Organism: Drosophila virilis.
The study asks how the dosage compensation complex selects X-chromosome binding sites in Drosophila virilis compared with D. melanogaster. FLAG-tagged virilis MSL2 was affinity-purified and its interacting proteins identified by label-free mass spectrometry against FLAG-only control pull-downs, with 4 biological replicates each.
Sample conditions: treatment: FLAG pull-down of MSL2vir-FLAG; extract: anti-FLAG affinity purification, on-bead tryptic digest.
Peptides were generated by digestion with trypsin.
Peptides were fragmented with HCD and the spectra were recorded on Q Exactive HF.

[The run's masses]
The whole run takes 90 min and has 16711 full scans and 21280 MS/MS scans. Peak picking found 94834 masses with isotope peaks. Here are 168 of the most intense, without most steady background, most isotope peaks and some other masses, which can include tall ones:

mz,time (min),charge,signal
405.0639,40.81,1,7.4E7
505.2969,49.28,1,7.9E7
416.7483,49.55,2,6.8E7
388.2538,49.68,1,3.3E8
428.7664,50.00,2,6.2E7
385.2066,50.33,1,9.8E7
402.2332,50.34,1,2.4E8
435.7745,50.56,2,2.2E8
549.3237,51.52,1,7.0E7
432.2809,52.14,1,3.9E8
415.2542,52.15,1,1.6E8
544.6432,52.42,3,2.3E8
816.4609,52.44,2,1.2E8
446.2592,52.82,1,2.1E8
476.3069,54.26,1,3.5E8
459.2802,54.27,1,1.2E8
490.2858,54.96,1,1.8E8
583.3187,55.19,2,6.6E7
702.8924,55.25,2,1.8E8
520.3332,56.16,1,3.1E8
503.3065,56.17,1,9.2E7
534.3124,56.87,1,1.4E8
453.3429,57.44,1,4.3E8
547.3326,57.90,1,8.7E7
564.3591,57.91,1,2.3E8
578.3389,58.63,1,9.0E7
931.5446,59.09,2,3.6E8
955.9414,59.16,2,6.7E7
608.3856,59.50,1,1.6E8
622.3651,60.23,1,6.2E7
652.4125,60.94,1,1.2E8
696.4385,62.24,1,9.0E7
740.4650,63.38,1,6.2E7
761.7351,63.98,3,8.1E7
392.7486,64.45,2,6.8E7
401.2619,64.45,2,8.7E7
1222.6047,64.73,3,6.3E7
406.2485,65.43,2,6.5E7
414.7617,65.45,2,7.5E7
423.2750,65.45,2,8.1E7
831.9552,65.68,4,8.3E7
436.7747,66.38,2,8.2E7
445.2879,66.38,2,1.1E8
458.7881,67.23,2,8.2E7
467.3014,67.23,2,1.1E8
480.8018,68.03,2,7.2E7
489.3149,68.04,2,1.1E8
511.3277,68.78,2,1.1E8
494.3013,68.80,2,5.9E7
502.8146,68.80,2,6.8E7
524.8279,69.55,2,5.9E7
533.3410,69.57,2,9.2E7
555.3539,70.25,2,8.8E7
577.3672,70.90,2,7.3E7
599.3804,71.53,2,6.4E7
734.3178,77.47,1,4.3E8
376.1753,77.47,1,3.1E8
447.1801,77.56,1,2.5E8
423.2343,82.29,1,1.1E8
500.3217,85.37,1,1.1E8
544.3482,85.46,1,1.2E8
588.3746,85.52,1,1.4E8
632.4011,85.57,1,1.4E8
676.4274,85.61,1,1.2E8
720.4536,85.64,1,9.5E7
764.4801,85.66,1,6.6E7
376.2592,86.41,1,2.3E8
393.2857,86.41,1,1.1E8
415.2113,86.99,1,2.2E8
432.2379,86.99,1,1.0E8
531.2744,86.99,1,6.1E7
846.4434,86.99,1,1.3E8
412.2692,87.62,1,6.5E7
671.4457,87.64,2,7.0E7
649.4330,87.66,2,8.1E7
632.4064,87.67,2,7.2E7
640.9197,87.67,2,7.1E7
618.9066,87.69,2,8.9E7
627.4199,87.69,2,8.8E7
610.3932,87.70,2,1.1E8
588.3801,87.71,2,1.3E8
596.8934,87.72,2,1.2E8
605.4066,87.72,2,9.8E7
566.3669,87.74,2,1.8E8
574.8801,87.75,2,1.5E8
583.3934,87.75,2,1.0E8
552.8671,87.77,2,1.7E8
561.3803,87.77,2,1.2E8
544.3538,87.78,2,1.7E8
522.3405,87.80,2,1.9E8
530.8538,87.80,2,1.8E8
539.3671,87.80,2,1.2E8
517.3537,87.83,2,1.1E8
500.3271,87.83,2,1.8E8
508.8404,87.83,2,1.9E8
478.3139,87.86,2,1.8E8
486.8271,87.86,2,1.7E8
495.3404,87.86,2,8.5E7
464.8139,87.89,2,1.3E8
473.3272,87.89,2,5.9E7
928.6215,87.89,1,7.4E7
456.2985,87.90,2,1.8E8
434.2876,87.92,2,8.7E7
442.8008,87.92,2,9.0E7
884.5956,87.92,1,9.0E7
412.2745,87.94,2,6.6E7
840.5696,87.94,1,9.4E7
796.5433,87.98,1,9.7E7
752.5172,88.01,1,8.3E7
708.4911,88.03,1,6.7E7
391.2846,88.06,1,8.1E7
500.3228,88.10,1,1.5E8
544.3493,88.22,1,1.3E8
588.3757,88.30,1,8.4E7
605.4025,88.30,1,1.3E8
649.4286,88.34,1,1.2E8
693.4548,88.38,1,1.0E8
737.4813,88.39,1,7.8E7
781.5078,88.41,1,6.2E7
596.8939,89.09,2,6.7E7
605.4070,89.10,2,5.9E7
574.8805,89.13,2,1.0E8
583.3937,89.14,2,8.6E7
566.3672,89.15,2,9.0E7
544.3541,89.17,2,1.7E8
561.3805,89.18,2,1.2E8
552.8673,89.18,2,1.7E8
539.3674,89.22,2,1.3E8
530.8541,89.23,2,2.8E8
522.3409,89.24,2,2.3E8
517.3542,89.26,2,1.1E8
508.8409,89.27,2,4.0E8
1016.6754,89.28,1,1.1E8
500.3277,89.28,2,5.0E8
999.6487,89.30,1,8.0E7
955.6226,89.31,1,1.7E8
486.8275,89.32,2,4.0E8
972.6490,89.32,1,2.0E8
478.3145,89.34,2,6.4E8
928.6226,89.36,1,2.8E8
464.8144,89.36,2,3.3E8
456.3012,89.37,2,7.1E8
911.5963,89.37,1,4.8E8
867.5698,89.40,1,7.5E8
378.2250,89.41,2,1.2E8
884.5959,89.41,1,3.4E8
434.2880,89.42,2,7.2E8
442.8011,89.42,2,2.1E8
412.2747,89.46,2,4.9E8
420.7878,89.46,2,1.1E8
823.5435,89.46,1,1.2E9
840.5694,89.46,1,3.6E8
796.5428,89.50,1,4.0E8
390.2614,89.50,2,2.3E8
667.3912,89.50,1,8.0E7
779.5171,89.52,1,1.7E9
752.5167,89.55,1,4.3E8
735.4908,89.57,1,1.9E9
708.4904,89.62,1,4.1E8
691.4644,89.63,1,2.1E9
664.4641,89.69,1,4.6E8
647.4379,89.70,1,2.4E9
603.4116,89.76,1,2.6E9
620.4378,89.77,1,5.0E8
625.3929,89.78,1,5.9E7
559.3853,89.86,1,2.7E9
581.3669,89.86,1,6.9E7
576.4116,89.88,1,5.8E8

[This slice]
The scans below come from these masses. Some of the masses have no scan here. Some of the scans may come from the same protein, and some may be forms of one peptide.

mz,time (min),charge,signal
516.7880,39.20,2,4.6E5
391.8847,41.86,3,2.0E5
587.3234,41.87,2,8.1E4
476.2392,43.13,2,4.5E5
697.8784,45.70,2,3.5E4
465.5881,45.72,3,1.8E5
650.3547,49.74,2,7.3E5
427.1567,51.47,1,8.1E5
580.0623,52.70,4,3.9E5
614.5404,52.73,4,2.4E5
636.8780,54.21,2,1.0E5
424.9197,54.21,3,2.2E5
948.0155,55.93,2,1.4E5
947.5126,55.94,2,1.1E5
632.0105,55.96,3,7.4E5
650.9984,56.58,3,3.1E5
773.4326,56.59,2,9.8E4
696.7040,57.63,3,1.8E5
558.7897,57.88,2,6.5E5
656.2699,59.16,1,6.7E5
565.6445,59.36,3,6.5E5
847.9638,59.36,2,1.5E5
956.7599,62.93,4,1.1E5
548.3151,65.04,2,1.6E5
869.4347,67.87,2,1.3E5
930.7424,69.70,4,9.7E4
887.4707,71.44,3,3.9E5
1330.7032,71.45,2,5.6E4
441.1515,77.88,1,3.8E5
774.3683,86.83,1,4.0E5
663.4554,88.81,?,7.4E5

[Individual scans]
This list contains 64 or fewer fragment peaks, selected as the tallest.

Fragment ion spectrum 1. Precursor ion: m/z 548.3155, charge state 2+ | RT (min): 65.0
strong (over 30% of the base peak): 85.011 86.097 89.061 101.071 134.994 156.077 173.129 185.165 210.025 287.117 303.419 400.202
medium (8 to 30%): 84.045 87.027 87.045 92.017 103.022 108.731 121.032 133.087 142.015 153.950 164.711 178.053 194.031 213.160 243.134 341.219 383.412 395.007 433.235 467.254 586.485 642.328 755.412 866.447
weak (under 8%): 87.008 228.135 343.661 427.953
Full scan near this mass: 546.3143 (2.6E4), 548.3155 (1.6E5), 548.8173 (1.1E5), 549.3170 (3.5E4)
Assigned peaks: 156.077 y1 +H, 287.117 y2 +M, 400.202 y3 +L, 642.328 y5 +EI, 755.412 y6 +L, 213.160 b2 +LV, 341.219 b3 +Q, 866.447 y7-NH3, 433.235 y7-H2O^2, 185.165 a2, 228.135 internal VQ, 243.134 internal LE, 84.045 imm(E-H2O), 86.097 imm(L/I), 101.071 imm(Q)
Matches: {"LVQLEILMH": "99%"}
From: Nuclear pore protein (Dvir\GJ19033, B4M326)

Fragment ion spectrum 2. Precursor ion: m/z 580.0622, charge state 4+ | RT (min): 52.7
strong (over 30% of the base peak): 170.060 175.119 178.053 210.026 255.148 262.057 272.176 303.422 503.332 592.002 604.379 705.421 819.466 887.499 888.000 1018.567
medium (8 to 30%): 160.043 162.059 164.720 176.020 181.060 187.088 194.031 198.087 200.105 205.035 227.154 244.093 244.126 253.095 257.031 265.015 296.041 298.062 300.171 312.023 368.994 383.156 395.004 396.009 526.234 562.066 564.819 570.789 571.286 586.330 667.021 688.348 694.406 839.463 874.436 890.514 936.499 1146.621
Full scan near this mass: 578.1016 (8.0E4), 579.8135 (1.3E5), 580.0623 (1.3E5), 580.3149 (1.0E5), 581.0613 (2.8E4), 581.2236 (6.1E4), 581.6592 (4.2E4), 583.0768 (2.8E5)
Assigned peaks: 175.119 y1 +R, 503.332 y4 +SLK, 604.379 y5 +T, 705.421 y6 +T, 819.466 y7 +N, 890.514 y8 +A, 1018.567 y10 +GA, 1146.621 y11 +Q, 694.406 y13^2 +KL, 887.499 y17^2, 592.002 y17^3, 300.171 b2 +WL, 564.819 y11-H2O^2, 936.499 y18-NH3^2, 526.234 b4-NH3, 272.176 a2, 200.105 internal GAA, 888.000 y17^2 13C
Matches: {"WLQDPSTTKLQGAANTTSLKR picked at isotope +1": "95%"}
From: Uncharacterized protein, isoform C (Dvir\GJ16393, B4MF53)

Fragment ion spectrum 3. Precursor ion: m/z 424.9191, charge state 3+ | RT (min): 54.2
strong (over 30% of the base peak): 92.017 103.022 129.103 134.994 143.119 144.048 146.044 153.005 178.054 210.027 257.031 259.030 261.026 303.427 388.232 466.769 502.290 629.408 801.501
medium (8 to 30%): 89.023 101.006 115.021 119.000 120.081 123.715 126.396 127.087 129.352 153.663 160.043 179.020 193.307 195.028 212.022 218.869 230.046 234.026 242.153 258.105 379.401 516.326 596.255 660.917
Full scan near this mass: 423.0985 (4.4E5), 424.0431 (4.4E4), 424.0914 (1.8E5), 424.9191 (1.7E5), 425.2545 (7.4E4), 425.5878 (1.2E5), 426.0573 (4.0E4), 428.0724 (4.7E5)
Assigned peaks: 388.232 y4, 516.326 y5 +K, 629.408 y6 +I, 801.501 y8 +TA, 466.769 y9^2 +M, 502.290 y10^2 +A, 129.103 a2
Matches: {"VGIAMTAIKGVGR": "99%"}
From: Small ribosomal subunit protein uS13 (Dvir\RpS18, B4LPN6)

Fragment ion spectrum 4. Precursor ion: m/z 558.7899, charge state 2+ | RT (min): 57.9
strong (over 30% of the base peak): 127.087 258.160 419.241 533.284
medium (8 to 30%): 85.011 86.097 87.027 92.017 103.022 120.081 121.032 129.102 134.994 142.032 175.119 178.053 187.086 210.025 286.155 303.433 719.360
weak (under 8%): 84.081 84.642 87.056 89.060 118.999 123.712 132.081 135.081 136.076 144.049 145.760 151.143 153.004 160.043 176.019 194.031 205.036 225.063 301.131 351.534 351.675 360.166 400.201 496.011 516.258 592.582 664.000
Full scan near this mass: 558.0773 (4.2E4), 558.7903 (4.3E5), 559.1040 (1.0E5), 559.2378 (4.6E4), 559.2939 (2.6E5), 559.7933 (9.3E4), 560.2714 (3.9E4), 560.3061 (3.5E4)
Assigned peaks: no ion series assigned
Matches: unknown

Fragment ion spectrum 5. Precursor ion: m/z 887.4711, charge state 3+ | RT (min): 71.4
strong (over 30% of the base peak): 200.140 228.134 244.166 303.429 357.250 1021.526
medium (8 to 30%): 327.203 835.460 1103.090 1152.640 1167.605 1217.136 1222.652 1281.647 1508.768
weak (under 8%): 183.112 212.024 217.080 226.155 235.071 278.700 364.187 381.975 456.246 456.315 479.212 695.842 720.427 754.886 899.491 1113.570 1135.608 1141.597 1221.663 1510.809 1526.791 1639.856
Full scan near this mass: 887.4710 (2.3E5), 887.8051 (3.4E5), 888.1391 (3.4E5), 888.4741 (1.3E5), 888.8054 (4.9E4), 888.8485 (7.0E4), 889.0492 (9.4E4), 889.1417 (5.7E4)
Assigned peaks: 244.166 y2 +PK, 357.250 y3 +L, 456.315 y4 +V, 720.427 y6 +TY, 835.460 y7 +D, 1021.526 y8 +W, 1221.663 y10 +SI, 1508.768 y13 +SEA, 754.886 y13^2, 1103.090 y20^2, 1167.605 y21^2 +E, 1217.136 y22^2 +V, 228.134 b2 +NI, 327.203 b3 +V, 456.246 b4 +E, 1152.640 b11, 1526.791 b15, 1639.856 b16 +I, 226.155 y2-H2O, 1135.608 b11-NH3, 1222.652 b12-NH3, 200.140 a2, 217.080 internal SE, 364.187 internal TYV, 479.212 internal DTYV
Matches: {"NIVEAAAVRDISEASIWDTYVLPK": "99%"}
From: 40S ribosomal protein S26 (Dvir\GJ19840, B4LTB2)

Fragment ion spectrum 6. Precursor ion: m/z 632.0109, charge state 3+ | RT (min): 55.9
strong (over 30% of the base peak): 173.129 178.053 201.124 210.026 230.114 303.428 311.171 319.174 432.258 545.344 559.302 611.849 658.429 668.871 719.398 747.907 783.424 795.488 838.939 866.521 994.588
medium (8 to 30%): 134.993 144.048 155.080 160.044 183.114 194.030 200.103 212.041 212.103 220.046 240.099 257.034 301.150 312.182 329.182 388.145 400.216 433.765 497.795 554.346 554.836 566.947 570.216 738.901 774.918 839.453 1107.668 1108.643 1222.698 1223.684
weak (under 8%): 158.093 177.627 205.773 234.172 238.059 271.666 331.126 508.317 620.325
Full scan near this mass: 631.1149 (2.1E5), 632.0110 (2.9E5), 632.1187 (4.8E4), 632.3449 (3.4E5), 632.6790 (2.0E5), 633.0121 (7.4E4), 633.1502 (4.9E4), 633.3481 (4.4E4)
Assigned peaks: 319.174 y3 +GSR, 432.258 y4 +L, 545.344 y5 +L, 658.429 y6 +I, 795.488 y7 +H, 866.521 y8 +A, 433.765 y8^2, 994.588 y9 +Q, 497.795 y9^2, 1107.668 y10 +L, 554.346 y10^2, 1222.698 y11 +D, 611.849 y11^2, 668.871 y12^2 +N, 719.398 y13^2 +T, 747.907 y14^2 +G, 783.424 y15^2 +A, 201.124 b2 +VT, 329.182 b3 +Q, 400.216 b4 +A, 158.093 y1-NH3, 738.901 y14-H2O^2, 774.918 y15-NH3^2, 838.939 y16-NH3^2, 183.114 b2-H2O, 311.171 b3-H2O, 173.129 a2, 200.103 internal QA, 212.103 internal TQ-H2O, 230.114 internal TQ, 301.150 internal TQA, 331.126 internal TND, 388.145 internal GTND
Matches: {"VTQAGTNDLQAHILLGSR": "99%"}
From: Nuclear pore protein (Dvir\GJ19033, B4M326)

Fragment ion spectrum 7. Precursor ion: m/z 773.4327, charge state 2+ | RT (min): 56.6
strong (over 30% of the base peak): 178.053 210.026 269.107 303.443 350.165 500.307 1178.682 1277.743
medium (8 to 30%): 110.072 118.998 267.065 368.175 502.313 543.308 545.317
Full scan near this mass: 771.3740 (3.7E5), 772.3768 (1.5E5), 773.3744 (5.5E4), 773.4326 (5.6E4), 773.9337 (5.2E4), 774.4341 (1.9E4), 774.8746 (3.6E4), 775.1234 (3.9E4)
Assigned peaks: 1178.682 y11, 1277.743 y12 +V, 269.107 b2 +HM, 368.175 b3 +V, 350.165 b3-H2O, 110.072 imm(H)
Matches: {"HMVPTVLPQSALPR": "60%"}
From: Nuclear pore protein (Dvir\GJ19033, B4M326), if the peptide is right

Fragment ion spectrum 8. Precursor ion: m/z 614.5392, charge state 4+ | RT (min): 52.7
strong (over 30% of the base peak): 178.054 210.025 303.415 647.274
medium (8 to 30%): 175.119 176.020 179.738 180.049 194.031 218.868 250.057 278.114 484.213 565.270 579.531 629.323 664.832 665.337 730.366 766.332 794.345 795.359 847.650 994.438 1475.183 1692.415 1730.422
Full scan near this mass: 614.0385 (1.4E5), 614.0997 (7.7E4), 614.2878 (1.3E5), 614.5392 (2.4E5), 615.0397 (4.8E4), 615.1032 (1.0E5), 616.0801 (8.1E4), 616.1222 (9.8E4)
Assigned peaks: 175.119 y1 +R, 565.270 y9^2, 629.323 y10^2 +K, 664.832 y11^2 +A, 730.366 y12^2 +M, 484.213 b4, 647.274 b5 +Y, 794.345 b6 +F, 994.438 b8 +AE, 665.337 y11^2 13C
Matches: {"RPDDYFAEMAKSDEHMQKVR picked at isotope +2": "90%"}
From: Uncharacterized protein (Dvir\GJ10510, B4M5U9)

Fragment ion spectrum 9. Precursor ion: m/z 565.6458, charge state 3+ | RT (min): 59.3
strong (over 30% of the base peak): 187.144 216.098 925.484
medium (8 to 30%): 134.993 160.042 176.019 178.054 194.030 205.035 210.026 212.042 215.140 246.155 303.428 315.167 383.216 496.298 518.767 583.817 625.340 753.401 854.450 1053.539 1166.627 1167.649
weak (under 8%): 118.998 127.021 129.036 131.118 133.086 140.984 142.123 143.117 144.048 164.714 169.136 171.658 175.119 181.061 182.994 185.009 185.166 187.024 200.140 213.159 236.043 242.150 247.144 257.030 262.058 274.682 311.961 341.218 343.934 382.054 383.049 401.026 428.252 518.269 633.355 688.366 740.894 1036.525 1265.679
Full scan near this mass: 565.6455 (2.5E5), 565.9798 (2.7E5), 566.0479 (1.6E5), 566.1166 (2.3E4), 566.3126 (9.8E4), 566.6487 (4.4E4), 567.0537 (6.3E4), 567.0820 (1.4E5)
Assigned peaks: 175.119 y1 +R, 246.155 y2 +A, 383.216 y3 +H, 496.298 y4 +L, 625.340 y5 +E, 753.401 y6 +Q, 854.450 y7 +T, 925.484 y8 +A, 1053.539 y9 +Q, 1166.627 y10 +L, 583.817 y10^2, 1265.679 y11 +V, 633.355 y11^2, 740.894 y13^2 +SQ, 215.140 b2 +TL, 1036.525 y9-NH3, 518.269 y9-H2O^2, 518.767 y9-NH3^2, 688.366 y12-H2O^2, 187.144 a2, 185.166 internal VL-CO, 213.159 internal VL, 216.098 internal SQ, 242.150 internal LQ, 315.167 internal SQV, 341.218 internal QVL, 428.252 internal LSQV
Matches: {"TLSQVLQATQELHAR": "99%"}
From: Nuclear pore protein (Dvir\GJ19033, B4M326)

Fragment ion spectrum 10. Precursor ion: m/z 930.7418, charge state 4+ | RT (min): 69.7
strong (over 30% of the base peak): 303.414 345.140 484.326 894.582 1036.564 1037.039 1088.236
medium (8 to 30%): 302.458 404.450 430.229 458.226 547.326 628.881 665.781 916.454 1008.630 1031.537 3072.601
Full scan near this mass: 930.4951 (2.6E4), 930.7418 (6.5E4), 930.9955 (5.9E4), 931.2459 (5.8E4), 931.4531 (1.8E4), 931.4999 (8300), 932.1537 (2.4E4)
Assigned peaks: 484.326 y4, 894.582 y8, 1008.630 y9 +N, 1036.564 y19^2, 345.140 b4, 458.226 b5 +L, 430.229 a5
Matches: {"SGEALGISGSIFKDTAISTTSESDLDKNPLSIPVLR picked at isotope +1": "60%"}
From: Uncharacterized protein, isoform C (Dvir\GJ16393, B4MF53), if the peptide is right

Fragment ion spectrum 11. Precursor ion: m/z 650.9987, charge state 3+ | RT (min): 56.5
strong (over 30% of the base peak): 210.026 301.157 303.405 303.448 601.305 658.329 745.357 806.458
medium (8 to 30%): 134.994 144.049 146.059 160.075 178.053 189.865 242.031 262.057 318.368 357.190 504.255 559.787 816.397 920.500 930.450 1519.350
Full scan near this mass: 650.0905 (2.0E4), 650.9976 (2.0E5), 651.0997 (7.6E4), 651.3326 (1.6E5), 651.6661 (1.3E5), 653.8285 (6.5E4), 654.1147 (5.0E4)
Assigned peaks: 504.255 y5, 601.305 y6 +P, 301.157 y6^2, 658.329 y7 +G, 745.357 y8 +S, 816.397 y9 +A, 930.450 y11 +GG, 806.458 b7, 920.500 b8 +N, 559.787 b11-NH3^2
Matches: {"KGFVNIFNTGGASGPGSGQR": "90%"}
From: Uncharacterized protein, isoform C (Dvir\GJ16393, B4MF53)

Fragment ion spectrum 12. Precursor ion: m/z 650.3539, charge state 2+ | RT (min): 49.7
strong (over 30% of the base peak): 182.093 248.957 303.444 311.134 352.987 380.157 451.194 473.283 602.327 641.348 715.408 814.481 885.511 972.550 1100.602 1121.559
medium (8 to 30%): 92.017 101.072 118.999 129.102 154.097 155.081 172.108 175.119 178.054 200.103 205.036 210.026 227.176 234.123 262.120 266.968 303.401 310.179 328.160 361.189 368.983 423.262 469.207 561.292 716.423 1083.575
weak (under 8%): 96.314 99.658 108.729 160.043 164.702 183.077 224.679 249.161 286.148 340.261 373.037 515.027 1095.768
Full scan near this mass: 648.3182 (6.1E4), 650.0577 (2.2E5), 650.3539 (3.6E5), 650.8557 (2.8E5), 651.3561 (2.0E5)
Assigned peaks: 175.119 y1 +R, 473.283 y4 +GIQ, 602.327 y5 +E, 715.408 y6 +I, 814.481 y7 +V, 885.511 y8 +A, 972.550 y9 +S, 1100.602 y10 +Q, 200.103 b2 +QA, 328.160 b3 +Q, 286.148 y2-NH3, 1083.575 y10-NH3, 182.093 b2-H2O, 183.077 b2-NH3, 311.134 b3-NH3, 469.207 b5-NH3, 101.072 a1, 172.108 a2, 641.348 precursor-H2O^2
Matches: {"QAQSAVIEGIQR": "99%"}
From: Uncharacterized protein (Dvir\GJ10510, B4M5U9)

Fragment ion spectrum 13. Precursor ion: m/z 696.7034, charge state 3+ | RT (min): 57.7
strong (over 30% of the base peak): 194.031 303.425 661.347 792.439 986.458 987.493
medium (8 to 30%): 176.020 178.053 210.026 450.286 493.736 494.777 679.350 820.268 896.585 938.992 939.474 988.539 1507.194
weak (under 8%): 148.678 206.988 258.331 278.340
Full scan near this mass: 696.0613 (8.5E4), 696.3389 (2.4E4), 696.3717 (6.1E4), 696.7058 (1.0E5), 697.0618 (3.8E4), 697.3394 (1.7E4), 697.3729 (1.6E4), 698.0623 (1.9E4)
Assigned peaks: 450.286 y3 +FKR, 679.350 y5 +ND, 792.439 y6 +L, 988.539 y8 +PV, 494.777 y8^2, 938.992 y15^2, 987.493 y16^2 +P, 661.347 y5-H2O
Matches: {"IPYVRPEEDPVLNDFKR picked at isotope +1": "90%"}
From: Uncharacterized protein (Dvir\GJ10510, B4M5U9)

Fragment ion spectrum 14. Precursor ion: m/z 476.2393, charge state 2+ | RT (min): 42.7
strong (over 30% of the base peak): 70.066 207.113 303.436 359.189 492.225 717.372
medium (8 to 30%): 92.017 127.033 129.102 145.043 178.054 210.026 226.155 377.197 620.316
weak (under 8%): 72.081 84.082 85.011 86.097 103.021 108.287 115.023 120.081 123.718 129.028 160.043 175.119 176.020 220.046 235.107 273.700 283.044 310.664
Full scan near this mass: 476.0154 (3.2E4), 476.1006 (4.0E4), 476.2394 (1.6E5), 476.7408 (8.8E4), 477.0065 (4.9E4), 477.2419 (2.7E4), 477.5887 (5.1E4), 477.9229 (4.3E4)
Assigned peaks: 175.119 y1 +R, 377.197 y3 +MA, 492.225 y4 +D, 620.316 y5 +K, 310.664 y5^2, 717.372 y6 +P, 359.189 y6^2, 235.107 b2 +SF, 207.113 a2, 226.155 internal PK, 70.066 imm(P), 84.082 imm(K-NH3), 120.081 imm(F)
Matches: {"SFPKDMAR": "99%"}
From: 40S ribosomal protein S26 (Dvir\GJ19840, B4LTB2)

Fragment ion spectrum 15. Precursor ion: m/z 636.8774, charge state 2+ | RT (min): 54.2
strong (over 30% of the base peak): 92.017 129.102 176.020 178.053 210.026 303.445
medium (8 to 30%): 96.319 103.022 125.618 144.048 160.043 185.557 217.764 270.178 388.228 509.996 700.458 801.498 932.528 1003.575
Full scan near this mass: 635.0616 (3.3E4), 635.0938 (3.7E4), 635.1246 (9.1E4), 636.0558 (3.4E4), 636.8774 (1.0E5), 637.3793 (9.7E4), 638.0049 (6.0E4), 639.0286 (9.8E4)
Assigned peaks: 388.228 y4, 700.458 y7 +AIK, 801.498 y8 +T, 932.528 y9 +M, 1003.575 y10 +A, 270.178 b3 +VGI, 129.102 a2
Matches: {"VGIAMTAIKGVGR": "90%"}
From: Small ribosomal subunit protein uS13 (Dvir\RpS18, B4LPN6)

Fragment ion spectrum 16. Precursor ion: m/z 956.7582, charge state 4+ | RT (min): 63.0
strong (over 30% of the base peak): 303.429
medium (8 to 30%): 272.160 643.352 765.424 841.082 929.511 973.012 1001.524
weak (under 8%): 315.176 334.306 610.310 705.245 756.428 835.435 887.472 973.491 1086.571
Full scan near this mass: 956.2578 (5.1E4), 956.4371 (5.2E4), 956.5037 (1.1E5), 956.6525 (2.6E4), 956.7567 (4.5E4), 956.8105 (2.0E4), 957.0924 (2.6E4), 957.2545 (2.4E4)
Assigned peaks: 643.352 y7, 756.428 y8 +L, 887.472 y9 +M, 765.424 y15^2, 929.511 y19^2, 973.012 y20^2 +S, 1001.524 y21^2 +G, 1086.571 y23^2 +GI, 835.435 y27^3, 272.160 b3 +TAV, 973.491 b21-H2O^2
Matches: {"TAVYIGGKPVTVMSASSGIGSPGSSSTNKLVMLPGATAAR picked at isotope +3": "90%"}
From: Uncharacterized protein, isoform C (Dvir\GJ16393, B4MF53)

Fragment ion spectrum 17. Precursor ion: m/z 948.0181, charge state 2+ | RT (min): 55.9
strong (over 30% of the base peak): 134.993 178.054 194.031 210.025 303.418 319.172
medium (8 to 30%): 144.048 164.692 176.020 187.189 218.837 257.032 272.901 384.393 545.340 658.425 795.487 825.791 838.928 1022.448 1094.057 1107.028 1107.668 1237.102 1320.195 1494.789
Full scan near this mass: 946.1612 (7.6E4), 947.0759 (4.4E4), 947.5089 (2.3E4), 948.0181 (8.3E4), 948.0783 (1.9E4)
Assigned peaks: 319.172 y3 +GSR, 545.340 y5 +LL, 658.425 y6 +I, 795.487 y7 +H, 1107.668 y10 +LQA, 1494.789 y14, 838.928 y16-NH3^2
Matches: {"VTQAGTNDLQAHILLGSR picked at isotope +1": "90%"}
From: Nuclear pore protein (Dvir\GJ19033, B4M326)

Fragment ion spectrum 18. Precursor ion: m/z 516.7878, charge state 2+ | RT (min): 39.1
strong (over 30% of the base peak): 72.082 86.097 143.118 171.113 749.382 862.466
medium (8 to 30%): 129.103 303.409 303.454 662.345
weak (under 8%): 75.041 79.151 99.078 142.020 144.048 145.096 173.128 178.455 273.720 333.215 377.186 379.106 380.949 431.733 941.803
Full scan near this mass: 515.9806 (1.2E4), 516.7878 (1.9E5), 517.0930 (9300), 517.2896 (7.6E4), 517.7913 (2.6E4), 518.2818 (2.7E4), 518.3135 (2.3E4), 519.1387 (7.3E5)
Assigned peaks: 333.215 y3 +SVK, 662.345 y6 +NQS, 749.382 y7 +S, 862.466 y8 +I, 431.733 y8^2, 171.113 b2 +AV, 129.103 y1-H2O, 143.118 a2, 72.082 imm(V), 86.097 imm(L/I)
Matches: {"AVISNQSSVK": "80%"}
From: Uncharacterized protein, isoform C (Dvir\GJ16393, B4MF53), if the peptide is right

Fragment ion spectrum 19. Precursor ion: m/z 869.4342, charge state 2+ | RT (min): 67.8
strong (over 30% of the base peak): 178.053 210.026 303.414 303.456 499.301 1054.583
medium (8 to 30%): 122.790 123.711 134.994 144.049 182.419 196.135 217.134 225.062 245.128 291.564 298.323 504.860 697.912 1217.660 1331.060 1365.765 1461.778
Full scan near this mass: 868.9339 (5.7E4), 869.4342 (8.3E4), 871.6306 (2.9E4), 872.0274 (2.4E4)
Assigned peaks: 499.301 y4, 1054.583 y8, 1217.660 y9 +Y, 1461.778 y11 +PF
Matches: {"GSMPFYWQQLPNLR picked at isotope +1": "90%"}
From: Phosphatidylinositol-3-phosphatase SAC1 (Dvir\GJ12137, B4LG85)

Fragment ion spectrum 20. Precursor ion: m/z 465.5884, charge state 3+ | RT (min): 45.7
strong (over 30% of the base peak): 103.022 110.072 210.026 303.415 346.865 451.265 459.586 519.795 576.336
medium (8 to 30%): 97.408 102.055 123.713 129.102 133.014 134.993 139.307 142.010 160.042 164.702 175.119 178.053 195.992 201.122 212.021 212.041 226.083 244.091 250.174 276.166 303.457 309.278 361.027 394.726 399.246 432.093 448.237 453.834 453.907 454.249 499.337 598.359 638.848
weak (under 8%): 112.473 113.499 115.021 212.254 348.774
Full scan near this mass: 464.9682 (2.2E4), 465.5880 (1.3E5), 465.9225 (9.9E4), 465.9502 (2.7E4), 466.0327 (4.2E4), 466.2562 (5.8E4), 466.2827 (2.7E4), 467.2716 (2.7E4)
Assigned peaks: 175.119 y1 +R, 276.166 y2 +T, 394.726 y6^2, 451.265 y7^2 +L, 519.795 y8^2 +H, 346.865 y8^3, 576.336 y9^2 +L, 244.091 b2 +EN, 226.083 b2-H2O, 102.055 a1, 459.586 precursor-H2O^3, 110.072 imm(H)
Matches: {"ENLHLRDQITR": "99%"}
From: Uncharacterized protein, isoform A (Dvir\GJ16028, B4MB21)

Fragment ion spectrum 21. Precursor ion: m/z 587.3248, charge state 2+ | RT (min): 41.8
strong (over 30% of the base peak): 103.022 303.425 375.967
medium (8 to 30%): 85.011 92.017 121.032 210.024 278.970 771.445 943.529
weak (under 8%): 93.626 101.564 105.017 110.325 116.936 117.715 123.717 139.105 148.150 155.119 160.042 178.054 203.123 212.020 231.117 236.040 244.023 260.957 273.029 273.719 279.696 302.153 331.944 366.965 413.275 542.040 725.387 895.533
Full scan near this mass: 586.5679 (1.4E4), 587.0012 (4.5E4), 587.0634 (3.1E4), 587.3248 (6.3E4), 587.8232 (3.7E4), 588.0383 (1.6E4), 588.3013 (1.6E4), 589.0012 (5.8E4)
Assigned peaks: 771.445 y7, 943.529 y9 +AT, 231.117 b2 +VM, 302.153 b3 +A, 203.123 a2
Matches: {"VMATPTVGNKR": "90%"}
From: Uncharacterized protein, isoform A (Dvir\GJ15239, B4MCY7)

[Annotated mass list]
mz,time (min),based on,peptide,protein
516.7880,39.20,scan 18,AVISNQSSVK (uncertain),"Uncharacterized protein, isoform C (B4MF53), if the peptide is right"
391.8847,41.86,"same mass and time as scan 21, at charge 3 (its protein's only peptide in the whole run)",VMATPTVGNKR,"Uncharacterized protein, isoform A (B4MCY7) (rests on one peptide)"
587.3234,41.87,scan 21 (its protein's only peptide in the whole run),VMATPTVGNKR,"Uncharacterized protein, isoform A (B4MCY7) (rests on one peptide)"
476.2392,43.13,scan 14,SFPKDMAR,40S ribosomal protein S26 (B4LTB2)
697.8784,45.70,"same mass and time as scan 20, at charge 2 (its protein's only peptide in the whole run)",ENLHLRDQITR,"Uncharacterized protein, isoform A (B4MB21) (rests on one peptide)"
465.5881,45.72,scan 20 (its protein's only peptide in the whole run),ENLHLRDQITR,"Uncharacterized protein, isoform A (B4MB21) (rests on one peptide)"
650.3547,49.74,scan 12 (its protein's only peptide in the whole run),QAQSAVIEGIQR,Uncharacterized protein (B4M5U9) (rests on one peptide)
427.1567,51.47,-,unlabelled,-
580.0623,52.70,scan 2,WLQDPSTTKLQGAANTTSLKR picked at isotope +1,"Uncharacterized protein, isoform C (B4MF53)"
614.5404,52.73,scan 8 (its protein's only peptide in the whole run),RPDDYFAEMAKSDEHMQKVR picked at isotope +2,Uncharacterized protein (B4M5U9) (rests on one peptide)
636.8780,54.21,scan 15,VGIAMTAIKGVGR,Dvir\RpS18
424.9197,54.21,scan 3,VGIAMTAIKGVGR,Dvir\RpS18
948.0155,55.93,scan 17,VTQAGTNDLQAHILLGSR picked at isotope +1,Nuclear pore protein (B4M326)
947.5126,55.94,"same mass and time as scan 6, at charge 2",VTQAGTNDLQAHILLGSR,Nuclear pore protein (B4M326)
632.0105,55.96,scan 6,VTQAGTNDLQAHILLGSR,Nuclear pore protein (B4M326)
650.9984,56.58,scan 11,KGFVNIFNTGGASGPGSGQR,"Uncharacterized protein, isoform C (B4MF53)"
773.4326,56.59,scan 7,HMVPTVLPQSALPR (uncertain),"Nuclear pore protein (B4M326), if the peptide is right"
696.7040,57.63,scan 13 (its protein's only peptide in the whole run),IPYVRPEEDPVLNDFKR picked at isotope +1,Uncharacterized protein (B4M5U9) (rests on one peptide)
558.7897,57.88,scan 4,unlabelled,-
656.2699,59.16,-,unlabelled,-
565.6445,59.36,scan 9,TLSQVLQATQELHAR,Nuclear pore protein (B4M326)
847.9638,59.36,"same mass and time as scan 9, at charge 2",TLSQVLQATQELHAR,Nuclear pore protein (B4M326)
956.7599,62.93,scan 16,TAVYIGGKPVTVMSASSGIGSPGSSSTNKLVMLPGATAAR picked at isotope +3,"Uncharacterized protein, isoform C (B4MF53)"
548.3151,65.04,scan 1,LVQLEILMH,Nuclear pore protein (B4M326)
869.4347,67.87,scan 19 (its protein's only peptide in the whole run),GSMPFYWQQLPNLR picked at isotope +1,Phosphatidylinositol-3-phosphatase SAC1 (B4LG85) (rests on one peptide)
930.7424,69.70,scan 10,SGEALGISGSIFKDTAISTTSESDLDKNPLSIPVLR picked at isotope +1 (uncertain),"Uncharacterized protein, isoform C (B4MF53), if the peptide is right"
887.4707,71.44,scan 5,NIVEAAAVRDISEASIWDTYVLPK,40S ribosomal protein S26 (B4LTB2)
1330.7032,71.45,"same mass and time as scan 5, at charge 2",NIVEAAAVRDISEASIWDTYVLPK,40S ribosomal protein S26 (B4LTB2)
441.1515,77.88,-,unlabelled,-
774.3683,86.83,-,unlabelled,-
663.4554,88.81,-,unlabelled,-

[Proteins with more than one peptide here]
- Scans 1, 6, 9 and 17: 3 peptides of Nuclear pore protein (Dvir\GJ19033, B4M326). These scans cover residues 29-61 and 842-850 of its 850 residues. Scan 7 may belong here too.
- Scans 2, 11 and 16: 3 peptides of Uncharacterized protein, isoform C (Dvir\GJ16393, B4MF53). These scans cover residues 1005-1064 and 1553-1573 of its 1602 residues. Scans 10 and 18 may belong here too.
- Scans 5 and 14: 2 peptides of 40S ribosomal protein S26 (Dvir\GJ19840, B4LTB2). These scans cover residues 43-66 and 101-108 of its 114 residues.
- Scans 8, 12 and 13: 3 peptides of Uncharacterized protein (Dvir\GJ10510, B4M5U9). These scans cover residues 104-120, 127-138 and 148-167 of its 307 residues.